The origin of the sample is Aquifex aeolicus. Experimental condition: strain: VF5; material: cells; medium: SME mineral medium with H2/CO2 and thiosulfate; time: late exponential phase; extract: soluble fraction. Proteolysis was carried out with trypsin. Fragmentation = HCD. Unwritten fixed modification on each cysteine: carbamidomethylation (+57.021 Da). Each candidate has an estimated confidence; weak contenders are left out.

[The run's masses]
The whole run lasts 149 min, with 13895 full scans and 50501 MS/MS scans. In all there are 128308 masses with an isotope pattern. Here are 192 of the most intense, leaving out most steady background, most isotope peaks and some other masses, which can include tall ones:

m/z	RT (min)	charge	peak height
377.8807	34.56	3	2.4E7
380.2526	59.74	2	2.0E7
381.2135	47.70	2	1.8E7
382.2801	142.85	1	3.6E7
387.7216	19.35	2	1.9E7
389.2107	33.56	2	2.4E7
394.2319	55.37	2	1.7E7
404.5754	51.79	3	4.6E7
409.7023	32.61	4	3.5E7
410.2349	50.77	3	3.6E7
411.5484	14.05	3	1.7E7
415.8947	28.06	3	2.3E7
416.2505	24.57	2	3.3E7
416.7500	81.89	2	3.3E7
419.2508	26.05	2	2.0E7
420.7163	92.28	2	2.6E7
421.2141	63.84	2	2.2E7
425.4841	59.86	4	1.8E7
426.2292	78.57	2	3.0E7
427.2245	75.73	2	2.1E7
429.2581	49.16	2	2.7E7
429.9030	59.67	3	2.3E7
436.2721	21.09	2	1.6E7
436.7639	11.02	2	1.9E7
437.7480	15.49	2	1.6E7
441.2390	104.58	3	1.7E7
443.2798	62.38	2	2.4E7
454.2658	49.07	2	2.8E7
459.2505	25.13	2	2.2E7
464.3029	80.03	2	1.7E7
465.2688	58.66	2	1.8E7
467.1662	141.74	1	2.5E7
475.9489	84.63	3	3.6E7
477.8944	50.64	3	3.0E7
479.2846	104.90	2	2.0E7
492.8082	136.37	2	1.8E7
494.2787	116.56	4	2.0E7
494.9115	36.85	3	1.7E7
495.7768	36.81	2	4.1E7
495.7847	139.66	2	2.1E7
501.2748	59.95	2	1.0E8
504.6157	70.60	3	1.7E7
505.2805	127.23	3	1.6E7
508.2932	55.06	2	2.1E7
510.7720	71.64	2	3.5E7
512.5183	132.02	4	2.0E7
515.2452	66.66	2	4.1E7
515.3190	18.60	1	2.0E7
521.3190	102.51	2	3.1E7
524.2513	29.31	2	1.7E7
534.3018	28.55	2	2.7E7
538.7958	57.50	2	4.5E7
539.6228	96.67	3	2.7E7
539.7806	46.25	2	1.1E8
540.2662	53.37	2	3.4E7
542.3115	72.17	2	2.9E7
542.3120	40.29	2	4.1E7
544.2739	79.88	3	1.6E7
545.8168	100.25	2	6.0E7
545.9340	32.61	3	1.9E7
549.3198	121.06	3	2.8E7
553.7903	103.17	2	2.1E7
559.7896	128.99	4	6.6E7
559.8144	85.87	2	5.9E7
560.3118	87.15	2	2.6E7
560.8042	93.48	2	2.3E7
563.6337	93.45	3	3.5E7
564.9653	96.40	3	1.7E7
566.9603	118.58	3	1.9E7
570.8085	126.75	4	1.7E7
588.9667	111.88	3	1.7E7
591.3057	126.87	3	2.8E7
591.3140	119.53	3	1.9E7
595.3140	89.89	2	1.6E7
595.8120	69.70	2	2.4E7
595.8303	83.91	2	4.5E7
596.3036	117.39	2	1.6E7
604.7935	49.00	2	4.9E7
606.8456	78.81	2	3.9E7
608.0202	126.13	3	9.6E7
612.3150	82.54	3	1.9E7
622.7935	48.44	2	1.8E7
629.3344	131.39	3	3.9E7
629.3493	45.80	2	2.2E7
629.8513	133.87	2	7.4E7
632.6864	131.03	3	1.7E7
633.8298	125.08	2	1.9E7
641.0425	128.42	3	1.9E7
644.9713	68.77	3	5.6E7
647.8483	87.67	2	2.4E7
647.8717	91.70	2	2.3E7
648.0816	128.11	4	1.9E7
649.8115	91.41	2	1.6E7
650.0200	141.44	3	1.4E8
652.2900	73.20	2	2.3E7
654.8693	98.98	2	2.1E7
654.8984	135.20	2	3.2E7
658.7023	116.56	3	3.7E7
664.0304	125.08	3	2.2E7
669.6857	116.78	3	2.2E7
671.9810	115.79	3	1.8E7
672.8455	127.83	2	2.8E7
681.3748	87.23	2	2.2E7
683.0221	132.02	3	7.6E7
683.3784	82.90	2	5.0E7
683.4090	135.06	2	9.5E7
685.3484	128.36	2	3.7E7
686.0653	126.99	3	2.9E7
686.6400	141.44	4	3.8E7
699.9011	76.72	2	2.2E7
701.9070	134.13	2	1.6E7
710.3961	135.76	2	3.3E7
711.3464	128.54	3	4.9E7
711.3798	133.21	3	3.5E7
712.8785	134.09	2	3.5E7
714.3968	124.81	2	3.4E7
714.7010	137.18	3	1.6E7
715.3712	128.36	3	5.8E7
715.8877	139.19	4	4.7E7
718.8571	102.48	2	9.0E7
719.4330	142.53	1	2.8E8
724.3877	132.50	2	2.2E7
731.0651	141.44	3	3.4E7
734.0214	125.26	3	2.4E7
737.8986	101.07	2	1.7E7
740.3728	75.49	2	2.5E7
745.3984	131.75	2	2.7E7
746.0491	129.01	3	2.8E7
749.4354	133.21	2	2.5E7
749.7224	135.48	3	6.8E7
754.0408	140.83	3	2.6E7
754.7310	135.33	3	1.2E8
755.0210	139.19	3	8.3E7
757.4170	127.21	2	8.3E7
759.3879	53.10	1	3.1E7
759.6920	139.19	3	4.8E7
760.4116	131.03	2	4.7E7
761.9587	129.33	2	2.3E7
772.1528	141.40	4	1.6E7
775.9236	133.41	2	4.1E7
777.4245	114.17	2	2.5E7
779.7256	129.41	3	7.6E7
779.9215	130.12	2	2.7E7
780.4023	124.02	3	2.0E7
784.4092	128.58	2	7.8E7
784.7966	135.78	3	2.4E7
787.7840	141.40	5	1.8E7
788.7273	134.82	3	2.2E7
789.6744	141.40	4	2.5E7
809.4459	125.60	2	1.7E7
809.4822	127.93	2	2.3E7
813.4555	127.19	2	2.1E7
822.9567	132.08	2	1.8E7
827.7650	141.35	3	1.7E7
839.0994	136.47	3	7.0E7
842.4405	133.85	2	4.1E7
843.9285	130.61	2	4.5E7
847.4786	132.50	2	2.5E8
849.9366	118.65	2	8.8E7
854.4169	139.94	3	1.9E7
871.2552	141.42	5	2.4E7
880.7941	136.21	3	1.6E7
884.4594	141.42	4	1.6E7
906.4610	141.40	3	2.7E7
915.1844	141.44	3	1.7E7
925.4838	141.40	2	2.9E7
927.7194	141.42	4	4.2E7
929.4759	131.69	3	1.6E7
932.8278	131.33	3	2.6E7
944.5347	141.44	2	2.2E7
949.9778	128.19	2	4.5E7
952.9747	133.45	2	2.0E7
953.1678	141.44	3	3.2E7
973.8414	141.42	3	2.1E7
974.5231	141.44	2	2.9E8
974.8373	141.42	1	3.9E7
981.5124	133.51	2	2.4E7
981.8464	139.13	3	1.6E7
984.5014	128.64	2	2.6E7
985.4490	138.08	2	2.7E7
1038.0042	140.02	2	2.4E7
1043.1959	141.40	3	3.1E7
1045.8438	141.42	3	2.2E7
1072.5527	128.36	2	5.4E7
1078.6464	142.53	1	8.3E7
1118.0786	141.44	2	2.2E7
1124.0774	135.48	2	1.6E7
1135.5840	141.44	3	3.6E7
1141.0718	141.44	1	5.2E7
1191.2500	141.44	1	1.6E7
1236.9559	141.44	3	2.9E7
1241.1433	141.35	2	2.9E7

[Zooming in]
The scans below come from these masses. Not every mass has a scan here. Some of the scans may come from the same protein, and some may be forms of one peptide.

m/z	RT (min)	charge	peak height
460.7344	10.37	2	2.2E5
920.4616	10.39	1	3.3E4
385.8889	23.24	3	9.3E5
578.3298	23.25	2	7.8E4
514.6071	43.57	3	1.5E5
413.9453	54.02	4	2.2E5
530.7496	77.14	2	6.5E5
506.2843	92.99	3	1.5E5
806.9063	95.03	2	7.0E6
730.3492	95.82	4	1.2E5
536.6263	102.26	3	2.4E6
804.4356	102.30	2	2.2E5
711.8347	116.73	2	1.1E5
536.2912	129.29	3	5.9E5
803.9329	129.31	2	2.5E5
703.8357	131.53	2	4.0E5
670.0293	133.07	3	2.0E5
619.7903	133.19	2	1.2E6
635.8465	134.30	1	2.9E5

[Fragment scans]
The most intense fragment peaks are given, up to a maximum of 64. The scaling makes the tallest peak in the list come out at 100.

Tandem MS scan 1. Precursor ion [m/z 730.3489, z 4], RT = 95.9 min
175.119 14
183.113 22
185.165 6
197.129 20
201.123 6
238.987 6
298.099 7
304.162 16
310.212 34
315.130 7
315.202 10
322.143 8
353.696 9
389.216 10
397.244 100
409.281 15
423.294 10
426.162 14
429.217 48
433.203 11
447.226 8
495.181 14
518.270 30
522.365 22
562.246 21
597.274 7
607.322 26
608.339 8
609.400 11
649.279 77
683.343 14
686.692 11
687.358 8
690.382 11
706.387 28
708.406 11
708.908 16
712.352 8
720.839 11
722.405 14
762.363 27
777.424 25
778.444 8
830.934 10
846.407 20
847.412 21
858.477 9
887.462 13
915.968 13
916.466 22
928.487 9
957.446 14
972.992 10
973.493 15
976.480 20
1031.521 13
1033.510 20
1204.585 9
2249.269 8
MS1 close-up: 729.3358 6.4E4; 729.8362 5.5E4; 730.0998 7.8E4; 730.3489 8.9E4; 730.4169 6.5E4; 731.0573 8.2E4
First choice: not identified

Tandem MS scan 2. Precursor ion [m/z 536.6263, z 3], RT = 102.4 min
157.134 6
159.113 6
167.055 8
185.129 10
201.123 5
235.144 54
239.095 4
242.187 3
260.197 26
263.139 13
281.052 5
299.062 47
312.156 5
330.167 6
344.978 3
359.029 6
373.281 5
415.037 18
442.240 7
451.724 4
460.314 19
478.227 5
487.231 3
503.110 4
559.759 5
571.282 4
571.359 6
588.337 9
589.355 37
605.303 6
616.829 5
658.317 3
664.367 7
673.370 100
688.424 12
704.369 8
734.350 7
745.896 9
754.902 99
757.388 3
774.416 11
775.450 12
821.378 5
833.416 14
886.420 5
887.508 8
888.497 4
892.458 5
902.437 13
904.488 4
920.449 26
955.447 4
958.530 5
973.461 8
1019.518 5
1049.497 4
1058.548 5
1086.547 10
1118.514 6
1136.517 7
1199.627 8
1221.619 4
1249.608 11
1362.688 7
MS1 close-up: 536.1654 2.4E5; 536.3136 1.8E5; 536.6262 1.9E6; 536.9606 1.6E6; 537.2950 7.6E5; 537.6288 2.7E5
First choice: VYIRGDESVESLLK
Estimated confidence: almost certain, 99%
Competing matches: -
Protein: Isoleucine--tRNA ligase (ileS, O66651)
Fragment annotation: 201.123 -> int SL; 235.144 -> a2; 242.187 -> y2-18; 260.197 -> y2; 263.139 -> b2; 312.156 -> int ESL-18; 330.167 -> int ESL; 373.281 -> y3; 442.240 -> int IRGD; 451.724 -> b8-18^2+; 460.314 -> y4; 616.829 -> y11^2+; 664.367 -> y12-18^2+; 673.370 -> y12^2+; 688.424 -> y6; 704.369 -> b6; 745.896 -> y13-18^2+; 754.902 -> y13^2+; 775.450 -> y7; 833.416 -> b7; 892.458 -> a8; 902.437 -> b8-18; 920.449 -> b8; 1019.518 -> b9

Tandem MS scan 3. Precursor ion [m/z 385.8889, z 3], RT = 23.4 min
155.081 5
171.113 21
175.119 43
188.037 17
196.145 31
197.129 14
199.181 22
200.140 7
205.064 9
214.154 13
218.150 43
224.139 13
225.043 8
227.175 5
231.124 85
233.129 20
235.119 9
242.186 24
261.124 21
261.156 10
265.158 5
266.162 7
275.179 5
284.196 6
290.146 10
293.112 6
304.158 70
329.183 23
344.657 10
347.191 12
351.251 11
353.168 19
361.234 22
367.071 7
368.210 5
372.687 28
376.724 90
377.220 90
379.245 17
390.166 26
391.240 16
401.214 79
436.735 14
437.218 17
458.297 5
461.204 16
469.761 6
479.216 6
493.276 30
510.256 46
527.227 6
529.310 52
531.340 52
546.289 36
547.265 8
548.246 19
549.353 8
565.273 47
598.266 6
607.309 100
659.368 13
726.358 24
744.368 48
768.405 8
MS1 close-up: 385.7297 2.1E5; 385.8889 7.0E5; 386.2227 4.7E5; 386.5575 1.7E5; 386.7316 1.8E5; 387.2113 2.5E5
First choice: GIIKHPYEAK
Estimated confidence: almost certain, 99%
Competing matches: -
Protein: Isoleucine--tRNA ligase (ileS, O66651)
Fragment annotation: 171.113 -> b2; 200.140 -> y2-18; 218.150 -> y2; 275.179 -> b5^2+; 284.196 -> b3; 304.158 -> y5^2+; 329.183 -> y3-18; 347.191 -> y3; 372.687 -> y6^2+; 379.245 -> int IKH; 390.166 -> int PYE; 436.735 -> y7^2+; 461.204 -> int PYEA; 469.761 -> b8^2+; 493.276 -> y8^2+; 510.256 -> y4; 527.227 -> int HPYE; 531.340 -> b5-18; 549.353 -> b5; 607.309 -> y5; 726.358 -> y6-18; 744.368 -> y6

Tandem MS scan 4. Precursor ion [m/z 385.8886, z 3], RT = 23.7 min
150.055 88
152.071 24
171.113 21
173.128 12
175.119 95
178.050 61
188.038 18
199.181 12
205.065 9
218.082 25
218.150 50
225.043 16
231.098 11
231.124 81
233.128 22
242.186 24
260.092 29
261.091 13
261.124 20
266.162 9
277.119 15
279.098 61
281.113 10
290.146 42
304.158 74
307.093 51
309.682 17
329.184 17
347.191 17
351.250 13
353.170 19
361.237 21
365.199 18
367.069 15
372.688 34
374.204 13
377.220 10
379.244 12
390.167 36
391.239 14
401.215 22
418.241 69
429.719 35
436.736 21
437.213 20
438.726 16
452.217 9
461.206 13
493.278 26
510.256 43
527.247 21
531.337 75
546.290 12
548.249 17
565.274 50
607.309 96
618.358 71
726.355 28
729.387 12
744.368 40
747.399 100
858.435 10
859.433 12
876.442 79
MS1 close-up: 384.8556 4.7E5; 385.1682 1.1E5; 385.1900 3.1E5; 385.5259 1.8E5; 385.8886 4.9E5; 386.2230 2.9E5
Same precursor as scan 3 and at about the same time. The peaks in common include that scan's y3, y4, y5, y5^2+, y6, y6^2+, y7^2+ and y8^2+.
First choice: GIIKHPYEAK
Estimated confidence: almost certain, 99%
Competing matches: -
Protein: Isoleucine--tRNA ligase (ileS, O66651)
Fragment annotation: 171.113 -> b2; 218.150 -> y2; 304.158 -> y5^2+; 329.184 -> y3-18; 347.191 -> y3; 372.688 -> y6^2+; 379.244 -> int IKH; 390.167 -> int PYE; 436.736 -> y7^2+; 461.206 -> int PYEA; 493.278 -> y8^2+; 510.256 -> y4; 531.337 -> b5-18; 607.309 -> y5; 726.355 -> y6-18; 744.368 -> y6

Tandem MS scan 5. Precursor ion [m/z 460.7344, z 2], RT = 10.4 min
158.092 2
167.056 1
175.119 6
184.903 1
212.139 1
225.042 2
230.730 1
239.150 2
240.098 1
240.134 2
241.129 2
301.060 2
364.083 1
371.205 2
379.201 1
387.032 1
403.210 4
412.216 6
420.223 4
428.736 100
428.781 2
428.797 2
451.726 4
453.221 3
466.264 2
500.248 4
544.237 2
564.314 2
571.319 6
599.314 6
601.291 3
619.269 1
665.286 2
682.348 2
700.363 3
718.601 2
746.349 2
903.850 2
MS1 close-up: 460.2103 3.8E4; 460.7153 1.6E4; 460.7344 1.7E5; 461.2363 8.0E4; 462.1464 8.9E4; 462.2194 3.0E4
First choice: VRDEVM[Oxidation]R
Estimated confidence: almost certain, 99%
Competing matches: -
Protein: Isoleucine--tRNA ligase (ileS, O66651)
Fragment annotation: 158.092 -> y1-17; 175.119 -> y1; 239.150 -> b2-17; 371.205 -> b3; 403.210 -> y3-18; 428.736 -> precursor-64^2+; 451.726 -> precursor-18^2+; 500.248 -> b4; 571.319 -> a5; 599.314 -> b5; 601.291 -> y5-64; 665.286 -> y5; 682.348 -> b6-64; 746.349 -> b6

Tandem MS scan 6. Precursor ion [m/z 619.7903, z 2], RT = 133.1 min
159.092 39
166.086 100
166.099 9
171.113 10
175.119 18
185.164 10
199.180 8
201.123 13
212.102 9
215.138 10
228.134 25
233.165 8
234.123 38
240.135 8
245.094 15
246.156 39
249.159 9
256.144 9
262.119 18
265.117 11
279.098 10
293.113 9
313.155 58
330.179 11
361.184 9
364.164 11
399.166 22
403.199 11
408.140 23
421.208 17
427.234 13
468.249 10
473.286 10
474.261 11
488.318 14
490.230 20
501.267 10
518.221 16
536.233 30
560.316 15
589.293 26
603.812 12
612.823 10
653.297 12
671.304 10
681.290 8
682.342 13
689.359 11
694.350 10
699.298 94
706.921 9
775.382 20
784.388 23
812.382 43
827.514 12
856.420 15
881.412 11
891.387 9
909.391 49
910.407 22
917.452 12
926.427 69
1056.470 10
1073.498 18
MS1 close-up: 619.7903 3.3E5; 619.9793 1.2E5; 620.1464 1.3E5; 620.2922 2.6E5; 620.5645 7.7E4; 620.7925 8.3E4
First choice: KYEDYLNFF
Estimated confidence: almost certain, 99%
Competing matches: -
Protein: Isoleucine--tRNA ligase (ileS, O66651)
Fragment annotation: 166.086 -> y1; 228.134 -> int LN; 234.123 -> int NF-28; 262.119 -> int NF; 265.117 -> int YE-28; 279.098 -> int DY; 293.113 -> int YE; 313.155 -> y2; 403.199 -> b3-18; 408.140 -> int YED; 421.208 -> b3; 518.221 -> b4-18; 536.233 -> b4; 671.304 -> a5; 681.290 -> b5-18; 699.298 -> b5; 784.388 -> a6; 812.382 -> b6; 909.391 -> b7-17; 926.427 -> b7; 1056.470 -> b8-17; 1073.498 -> b8

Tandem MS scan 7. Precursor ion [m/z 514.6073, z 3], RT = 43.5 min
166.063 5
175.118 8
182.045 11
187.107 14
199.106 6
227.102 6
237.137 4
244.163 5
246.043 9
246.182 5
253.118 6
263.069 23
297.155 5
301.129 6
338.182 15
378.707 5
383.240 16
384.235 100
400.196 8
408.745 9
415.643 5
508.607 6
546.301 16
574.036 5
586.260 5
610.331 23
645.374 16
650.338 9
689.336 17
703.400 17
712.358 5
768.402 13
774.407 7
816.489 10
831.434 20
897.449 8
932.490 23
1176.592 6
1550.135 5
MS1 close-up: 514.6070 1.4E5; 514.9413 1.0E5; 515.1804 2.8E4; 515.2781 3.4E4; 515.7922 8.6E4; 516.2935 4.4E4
First choice: RINPETGEVYHVK
Estimated confidence: almost certain, 99%
Competing matches: -
Protein: Adenylate kinase (adk, O66490)
Fragment annotation: 199.106 -> int PE-28; 227.102 -> int PE; 237.137 -> int HV; 246.182 -> y2; 297.155 -> b5-17^2+; 301.129 -> int YH; 378.707 -> y6-18^2+; 383.240 -> y3; 384.235 -> b3; 400.196 -> int VYH; 508.607 -> precursor-18^3+; 546.301 -> y4; 610.331 -> b5; 645.374 -> y5; 768.402 -> b7; 774.407 -> y6; 831.434 -> y7; 897.449 -> b8; 932.490 -> y8

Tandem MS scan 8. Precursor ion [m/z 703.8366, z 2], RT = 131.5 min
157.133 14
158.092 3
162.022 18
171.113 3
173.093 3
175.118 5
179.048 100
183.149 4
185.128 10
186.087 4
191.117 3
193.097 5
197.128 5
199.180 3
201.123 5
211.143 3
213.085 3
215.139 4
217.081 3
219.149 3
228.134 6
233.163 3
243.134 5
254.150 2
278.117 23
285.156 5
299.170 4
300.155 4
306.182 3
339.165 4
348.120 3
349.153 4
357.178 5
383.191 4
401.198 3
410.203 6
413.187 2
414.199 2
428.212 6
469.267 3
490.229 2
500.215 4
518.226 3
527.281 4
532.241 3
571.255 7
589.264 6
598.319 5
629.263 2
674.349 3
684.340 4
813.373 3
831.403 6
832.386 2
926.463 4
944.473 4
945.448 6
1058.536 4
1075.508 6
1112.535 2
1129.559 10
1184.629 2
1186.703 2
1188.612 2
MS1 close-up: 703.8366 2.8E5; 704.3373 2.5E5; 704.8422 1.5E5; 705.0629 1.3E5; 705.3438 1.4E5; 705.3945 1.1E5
First choice: ALSEMGIELNAVC
Estimated confidence: almost certain, 99%
Competing matches: -
Protein: Isoleucine--tRNA ligase (ileS, O66651)
Fragment annotation: 157.133 -> a2; 158.092 -> int NA-28; 171.113 -> int GI; 179.048 -> y1; 185.128 -> b2; 186.087 -> int NA; 201.123 -> int LS; 215.139 -> int IE-28; 217.081 -> int SE; 228.134 -> int LN; 243.134 -> int IE; 254.150 -> b3-18; 278.117 -> y2; 285.156 -> int NAV; 299.170 -> int LNA; 300.155 -> int GIE; 339.165 -> int ELN-18; 348.120 -> int SEM; 349.153 -> y3; 357.178 -> int ELN; 383.191 -> b4-18; 401.198 -> b4; 428.212 -> int ELNA; 532.241 -> b5; 571.255 -> b6-18; 589.264 -> b6; 684.340 -> b7-18; 813.373 -> b8-18; 926.463 -> b9-18; 944.473 -> b9; 1112.535 -> b11-17; 1129.559 -> b11

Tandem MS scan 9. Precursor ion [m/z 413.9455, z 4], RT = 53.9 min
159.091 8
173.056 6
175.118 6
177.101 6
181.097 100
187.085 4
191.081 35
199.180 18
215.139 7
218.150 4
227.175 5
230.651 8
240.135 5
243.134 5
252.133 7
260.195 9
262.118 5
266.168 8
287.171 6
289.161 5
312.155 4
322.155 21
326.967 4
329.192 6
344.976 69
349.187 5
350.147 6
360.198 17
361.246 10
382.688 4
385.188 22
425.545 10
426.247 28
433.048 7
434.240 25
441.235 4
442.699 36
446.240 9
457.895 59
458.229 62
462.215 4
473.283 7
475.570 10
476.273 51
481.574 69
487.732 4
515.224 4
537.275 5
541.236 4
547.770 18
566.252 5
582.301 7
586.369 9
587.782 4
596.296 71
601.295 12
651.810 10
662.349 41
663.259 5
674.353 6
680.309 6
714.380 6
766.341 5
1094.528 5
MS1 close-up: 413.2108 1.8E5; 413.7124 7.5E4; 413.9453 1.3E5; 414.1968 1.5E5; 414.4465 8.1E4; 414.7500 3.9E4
First choice: not identified

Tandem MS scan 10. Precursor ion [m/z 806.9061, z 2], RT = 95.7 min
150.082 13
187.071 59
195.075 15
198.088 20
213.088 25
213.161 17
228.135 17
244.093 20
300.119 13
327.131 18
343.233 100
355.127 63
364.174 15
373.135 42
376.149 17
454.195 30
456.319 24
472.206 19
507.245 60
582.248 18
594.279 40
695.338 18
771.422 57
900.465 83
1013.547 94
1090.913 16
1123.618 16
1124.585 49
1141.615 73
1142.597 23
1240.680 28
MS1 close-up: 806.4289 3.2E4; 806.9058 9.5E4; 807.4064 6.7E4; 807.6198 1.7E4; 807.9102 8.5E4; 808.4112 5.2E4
First choice: EGGEVQIEGEELPVK
Estimated confidence: almost certain, 99%
Competing matches: -
Protein: Isoleucine--tRNA ligase (ileS, O66651)
Fragment annotation: 187.071 -> b2; 228.135 -> int VQ; 244.093 -> b3; 343.233 -> y3; 355.127 -> b4-18; 373.135 -> b4; 454.195 -> b5-18; 456.319 -> y4; 472.206 -> b5; 582.248 -> b6-18; 695.338 -> b7-18; 771.422 -> y7; 900.465 -> y8; 1013.547 -> y9; 1124.585 -> y10-17; 1141.615 -> y10; 1240.680 -> y11

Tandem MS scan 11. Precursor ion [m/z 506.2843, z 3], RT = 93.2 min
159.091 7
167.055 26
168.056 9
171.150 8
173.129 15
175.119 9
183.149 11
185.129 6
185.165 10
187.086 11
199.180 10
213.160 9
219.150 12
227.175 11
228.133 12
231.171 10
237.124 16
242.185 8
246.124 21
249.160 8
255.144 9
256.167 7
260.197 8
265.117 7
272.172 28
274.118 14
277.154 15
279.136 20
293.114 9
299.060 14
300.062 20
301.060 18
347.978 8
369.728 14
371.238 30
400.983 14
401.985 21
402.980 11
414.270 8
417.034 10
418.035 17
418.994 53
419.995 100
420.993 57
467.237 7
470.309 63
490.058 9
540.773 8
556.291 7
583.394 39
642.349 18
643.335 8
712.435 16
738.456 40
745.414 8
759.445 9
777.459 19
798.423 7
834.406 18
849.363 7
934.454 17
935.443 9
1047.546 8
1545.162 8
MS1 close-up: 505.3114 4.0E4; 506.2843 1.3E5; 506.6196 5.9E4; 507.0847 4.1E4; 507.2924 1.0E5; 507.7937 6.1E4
First choice: IKEDGVYEIVVPR
Estimated confidence: almost certain, 99%
Competing matches: -
Protein: Uncharacterized protein aq_900 (aq_900, O67048)
Fragment annotation: 175.119 -> y1; 242.185 -> b2; 255.144 -> y2-17; 272.172 -> y2; 371.238 -> y3; 470.309 -> y4; 583.394 -> y5; 642.349 -> b6; 712.435 -> y6; 934.454 -> b8; 1047.546 -> b9

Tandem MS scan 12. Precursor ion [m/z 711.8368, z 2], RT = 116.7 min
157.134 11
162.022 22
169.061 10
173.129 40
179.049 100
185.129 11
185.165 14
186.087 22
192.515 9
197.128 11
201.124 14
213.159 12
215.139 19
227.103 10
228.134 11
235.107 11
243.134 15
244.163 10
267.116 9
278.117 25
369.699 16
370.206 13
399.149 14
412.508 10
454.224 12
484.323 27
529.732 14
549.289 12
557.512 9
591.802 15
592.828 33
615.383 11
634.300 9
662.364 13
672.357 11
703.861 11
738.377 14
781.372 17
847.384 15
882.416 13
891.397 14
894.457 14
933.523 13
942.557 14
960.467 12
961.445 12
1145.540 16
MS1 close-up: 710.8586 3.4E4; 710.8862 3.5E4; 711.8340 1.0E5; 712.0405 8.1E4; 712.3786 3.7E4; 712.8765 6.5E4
Against scan 8, the neutral mass is about 16.00 Da heavier. Recurring here: scan 8's b2, y1 and y2. Shifted by that mass: scan 8's b9 to 960.467, b11 to 1145.540.
First choice: ALSEM[Oxidation]GIELNAVC
Estimated confidence: highly likely, 90%
Competing matches: -
Protein: Isoleucine--tRNA ligase (ileS, O66651)
Fragment annotation: 157.134 -> a2; 179.049 -> y1; 185.129 -> b2; 244.163 -> a3; 278.117 -> y2; 847.384 -> b8; 960.467 -> b9; 1145.540 -> b11

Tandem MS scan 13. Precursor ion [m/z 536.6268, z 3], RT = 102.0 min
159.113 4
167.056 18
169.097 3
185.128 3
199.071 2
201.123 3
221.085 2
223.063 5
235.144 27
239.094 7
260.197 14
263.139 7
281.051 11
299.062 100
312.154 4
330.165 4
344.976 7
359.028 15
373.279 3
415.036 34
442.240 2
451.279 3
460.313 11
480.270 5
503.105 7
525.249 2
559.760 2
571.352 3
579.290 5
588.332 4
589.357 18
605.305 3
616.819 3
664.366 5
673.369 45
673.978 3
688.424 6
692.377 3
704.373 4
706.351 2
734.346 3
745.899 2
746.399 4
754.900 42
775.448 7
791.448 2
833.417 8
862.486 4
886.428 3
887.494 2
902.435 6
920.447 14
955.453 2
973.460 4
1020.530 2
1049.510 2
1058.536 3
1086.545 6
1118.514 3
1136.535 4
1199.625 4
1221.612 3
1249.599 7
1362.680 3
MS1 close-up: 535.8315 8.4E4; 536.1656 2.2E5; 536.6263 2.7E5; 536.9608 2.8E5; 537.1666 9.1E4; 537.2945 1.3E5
Same precursor as scan 2 and at about the same time. Recurring here: scan 2's b8, y2, y3, y4, y6, y7, y12^2+ and y13^2+.
First choice: VYIRGDESVESLLK
Estimated confidence: almost certain, 99%
Competing matches: -
Protein: Isoleucine--tRNA ligase (ileS, O66651)
Fragment annotation: 201.123 -> int SL; 235.144 -> a2; 260.197 -> y2; 263.139 -> b2; 312.154 -> int ESL-18; 330.165 -> int ESL; 373.279 -> y3; 442.240 -> int IRGD; 460.313 -> y4; 664.366 -> y12-18^2+; 673.369 -> y12^2+; 688.424 -> y6; 704.373 -> b6; 745.899 -> y13-18^2+; 754.900 -> y13^2+; 775.448 -> y7; 833.417 -> b7; 902.435 -> b8-18; 920.447 -> b8; 1058.536 -> y10-18

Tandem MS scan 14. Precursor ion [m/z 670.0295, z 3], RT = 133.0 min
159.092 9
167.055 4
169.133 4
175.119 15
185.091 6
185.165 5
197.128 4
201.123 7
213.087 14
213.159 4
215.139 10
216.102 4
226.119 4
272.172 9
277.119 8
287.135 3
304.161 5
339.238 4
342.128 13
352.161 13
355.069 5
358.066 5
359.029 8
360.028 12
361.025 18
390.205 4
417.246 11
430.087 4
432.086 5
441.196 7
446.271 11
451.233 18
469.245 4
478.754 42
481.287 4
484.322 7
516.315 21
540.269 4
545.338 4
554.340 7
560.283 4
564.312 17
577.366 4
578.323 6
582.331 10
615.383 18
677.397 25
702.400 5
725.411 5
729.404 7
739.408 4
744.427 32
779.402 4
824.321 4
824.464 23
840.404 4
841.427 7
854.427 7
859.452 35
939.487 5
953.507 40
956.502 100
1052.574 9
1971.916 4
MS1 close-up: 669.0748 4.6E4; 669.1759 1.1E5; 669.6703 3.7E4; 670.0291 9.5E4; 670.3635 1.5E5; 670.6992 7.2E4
First choice: VDHVLLFEVPDEVVIER
Estimated confidence: almost certain, 99%
Competing matches: -
Protein: Adenylate kinase (adk, O66490)
Fragment annotation: 169.133 -> int VP-28; 175.119 -> y1; 185.091 -> int PD-28; 185.165 -> int VL-28; 197.128 -> int VP; 213.087 -> int PD; 213.159 -> int VL; 226.119 -> b4^2+; 277.119 -> int FE; 287.135 -> y2-17; 304.161 -> y2; 342.128 -> int PDE; 352.161 -> b3; 390.205 -> int LFE; 417.246 -> y3; 441.196 -> int EVPD; 451.233 -> b4; 478.754 -> y8^2+; 516.315 -> y4; 540.269 -> int PDEVV; 564.312 -> b5; 615.383 -> y5; 677.397 -> b6; 744.427 -> y6; 824.464 -> b7; 859.452 -> y7; 939.487 -> y8-17; 953.507 -> b8; 956.502 -> y8; 1052.574 -> b9

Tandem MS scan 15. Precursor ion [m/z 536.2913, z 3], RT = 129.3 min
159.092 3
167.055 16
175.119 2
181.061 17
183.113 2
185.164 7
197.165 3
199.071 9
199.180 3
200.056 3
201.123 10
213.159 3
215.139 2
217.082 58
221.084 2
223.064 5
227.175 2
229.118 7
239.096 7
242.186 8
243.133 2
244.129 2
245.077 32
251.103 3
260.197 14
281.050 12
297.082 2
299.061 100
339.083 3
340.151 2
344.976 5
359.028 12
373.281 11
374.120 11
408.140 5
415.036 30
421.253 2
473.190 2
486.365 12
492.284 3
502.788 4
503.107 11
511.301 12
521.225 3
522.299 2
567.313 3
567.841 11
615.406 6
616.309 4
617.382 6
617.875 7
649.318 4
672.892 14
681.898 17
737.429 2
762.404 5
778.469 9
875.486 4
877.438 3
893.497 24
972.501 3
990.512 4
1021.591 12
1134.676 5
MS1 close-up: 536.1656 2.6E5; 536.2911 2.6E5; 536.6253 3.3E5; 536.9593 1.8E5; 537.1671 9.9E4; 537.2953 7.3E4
First choice: DEEVLKDYEILLK
Estimated confidence: almost certain, 99%
Competing matches: -
Protein: Isoleucine--tRNA ligase (ileS, O66651)
Fragment annotation: 185.164 -> int VL-28; 199.180 -> int IL-28; 201.123 -> int EV-28; 213.159 -> int VL; 215.139 -> int EI-28; 217.082 -> a2; 227.175 -> int IL; 229.118 -> int EV; 242.186 -> y2-18; 243.133 -> int EI; 244.129 -> int KD; 245.077 -> b2; 260.197 -> y2; 373.281 -> y3; 374.120 -> b3; 408.140 -> int DYE; 473.190 -> b4; 486.365 -> y4; 502.788 -> y8-17^2+; 511.301 -> y8^2+; 521.225 -> int DYEI; 567.841 -> y9^2+; 615.406 -> y5; 617.382 -> y10^2+; 672.892 -> y11-18^2+; 681.898 -> y11^2+; 778.469 -> y6; 875.486 -> y7-18; 893.497 -> y7; 1021.591 -> y8; 1134.676 -> y9

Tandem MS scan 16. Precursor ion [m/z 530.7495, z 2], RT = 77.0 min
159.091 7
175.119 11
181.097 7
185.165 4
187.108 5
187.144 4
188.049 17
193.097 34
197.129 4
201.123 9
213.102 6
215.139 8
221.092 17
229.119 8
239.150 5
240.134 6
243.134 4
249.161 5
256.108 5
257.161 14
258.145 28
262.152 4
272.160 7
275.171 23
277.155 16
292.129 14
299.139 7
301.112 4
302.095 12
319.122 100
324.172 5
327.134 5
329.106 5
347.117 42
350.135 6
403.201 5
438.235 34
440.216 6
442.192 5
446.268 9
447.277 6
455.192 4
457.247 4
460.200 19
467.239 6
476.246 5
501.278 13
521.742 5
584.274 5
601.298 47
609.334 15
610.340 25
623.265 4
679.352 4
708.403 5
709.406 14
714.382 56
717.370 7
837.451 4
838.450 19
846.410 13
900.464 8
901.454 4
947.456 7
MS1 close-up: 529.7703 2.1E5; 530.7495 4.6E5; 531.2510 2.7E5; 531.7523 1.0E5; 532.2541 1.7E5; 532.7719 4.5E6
First choice: CWIYYQK
Estimated confidence: almost certain, 99%
Competing matches: -
Protein: Isoleucine--tRNA ligase (ileS, O66651)
Fragment annotation: 159.091 -> immonium W; 249.161 -> int IY-28; 257.161 -> y2-18; 258.145 -> y2-17; 275.171 -> y2; 277.155 -> int IY; 292.129 -> int YQ; 299.139 -> int YY-28; 319.122 -> a2; 327.134 -> int YY; 329.106 -> b2-18; 347.117 -> b2; 438.235 -> y3; 440.216 -> int IYY; 442.192 -> b3-18; 455.192 -> int YYQ; 460.200 -> b3; 521.742 -> precursor-18^2+; 584.274 -> y4-17; 601.298 -> y4; 623.265 -> b4; 714.382 -> y5; 900.464 -> y6
Probably co-isolated: GYEVYALSR/2 at m/z 529.27, with 175.119 -> y1; 221.092 -> b2; 262.152 -> y2; 350.135 -> b3; 609.334 -> y5; 708.403 -> y6; 837.451 -> y7

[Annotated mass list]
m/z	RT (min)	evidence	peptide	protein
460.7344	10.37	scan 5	VRDEVM[Oxidation]R	ileS
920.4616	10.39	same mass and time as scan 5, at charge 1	VRDEVM[Oxidation]R	ileS
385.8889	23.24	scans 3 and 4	GIIKHPYEAK	ileS
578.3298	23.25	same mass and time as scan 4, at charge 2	GIIKHPYEAK	ileS
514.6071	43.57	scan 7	RINPETGEVYHVK	adk
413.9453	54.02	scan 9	unlabelled	-
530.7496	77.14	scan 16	CWIYYQK	ileS
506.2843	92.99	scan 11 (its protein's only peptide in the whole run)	IKEDGVYEIVVPR	aq_900 (rests on one peptide)
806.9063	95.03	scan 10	EGGEVQIEGEELPVK	ileS
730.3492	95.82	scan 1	unlabelled	-
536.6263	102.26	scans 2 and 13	VYIRGDESVESLLK	ileS
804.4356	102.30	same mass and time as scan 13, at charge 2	VYIRGDESVESLLK	ileS
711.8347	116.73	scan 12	ALSEM[Oxidation]GIELNAVC	ileS
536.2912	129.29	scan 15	DEEVLKDYEILLK	ileS
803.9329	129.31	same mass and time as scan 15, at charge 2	DEEVLKDYEILLK	ileS
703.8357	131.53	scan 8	ALSEMGIELNAVC	ileS
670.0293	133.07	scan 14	VDHVLLFEVPDEVVIER	adk
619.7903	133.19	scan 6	KYEDYLNFF	ileS
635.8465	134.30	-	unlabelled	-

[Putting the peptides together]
- Scans 2, 3, 4, 5, 6, 8, 10, 12, 13, 15 and 16: 8 peptides of Isoleucine--tRNA ligase (ileS, O66651). These scans cover residues 825-844, 854-886, 896-910, 924-930 and 944-956 of its 956 residues.
- Scans 7 and 14: 2 peptides of Adenylate kinase (adk, O66490). These scans cover residues 104-120 and 125-137 of its 206 residues.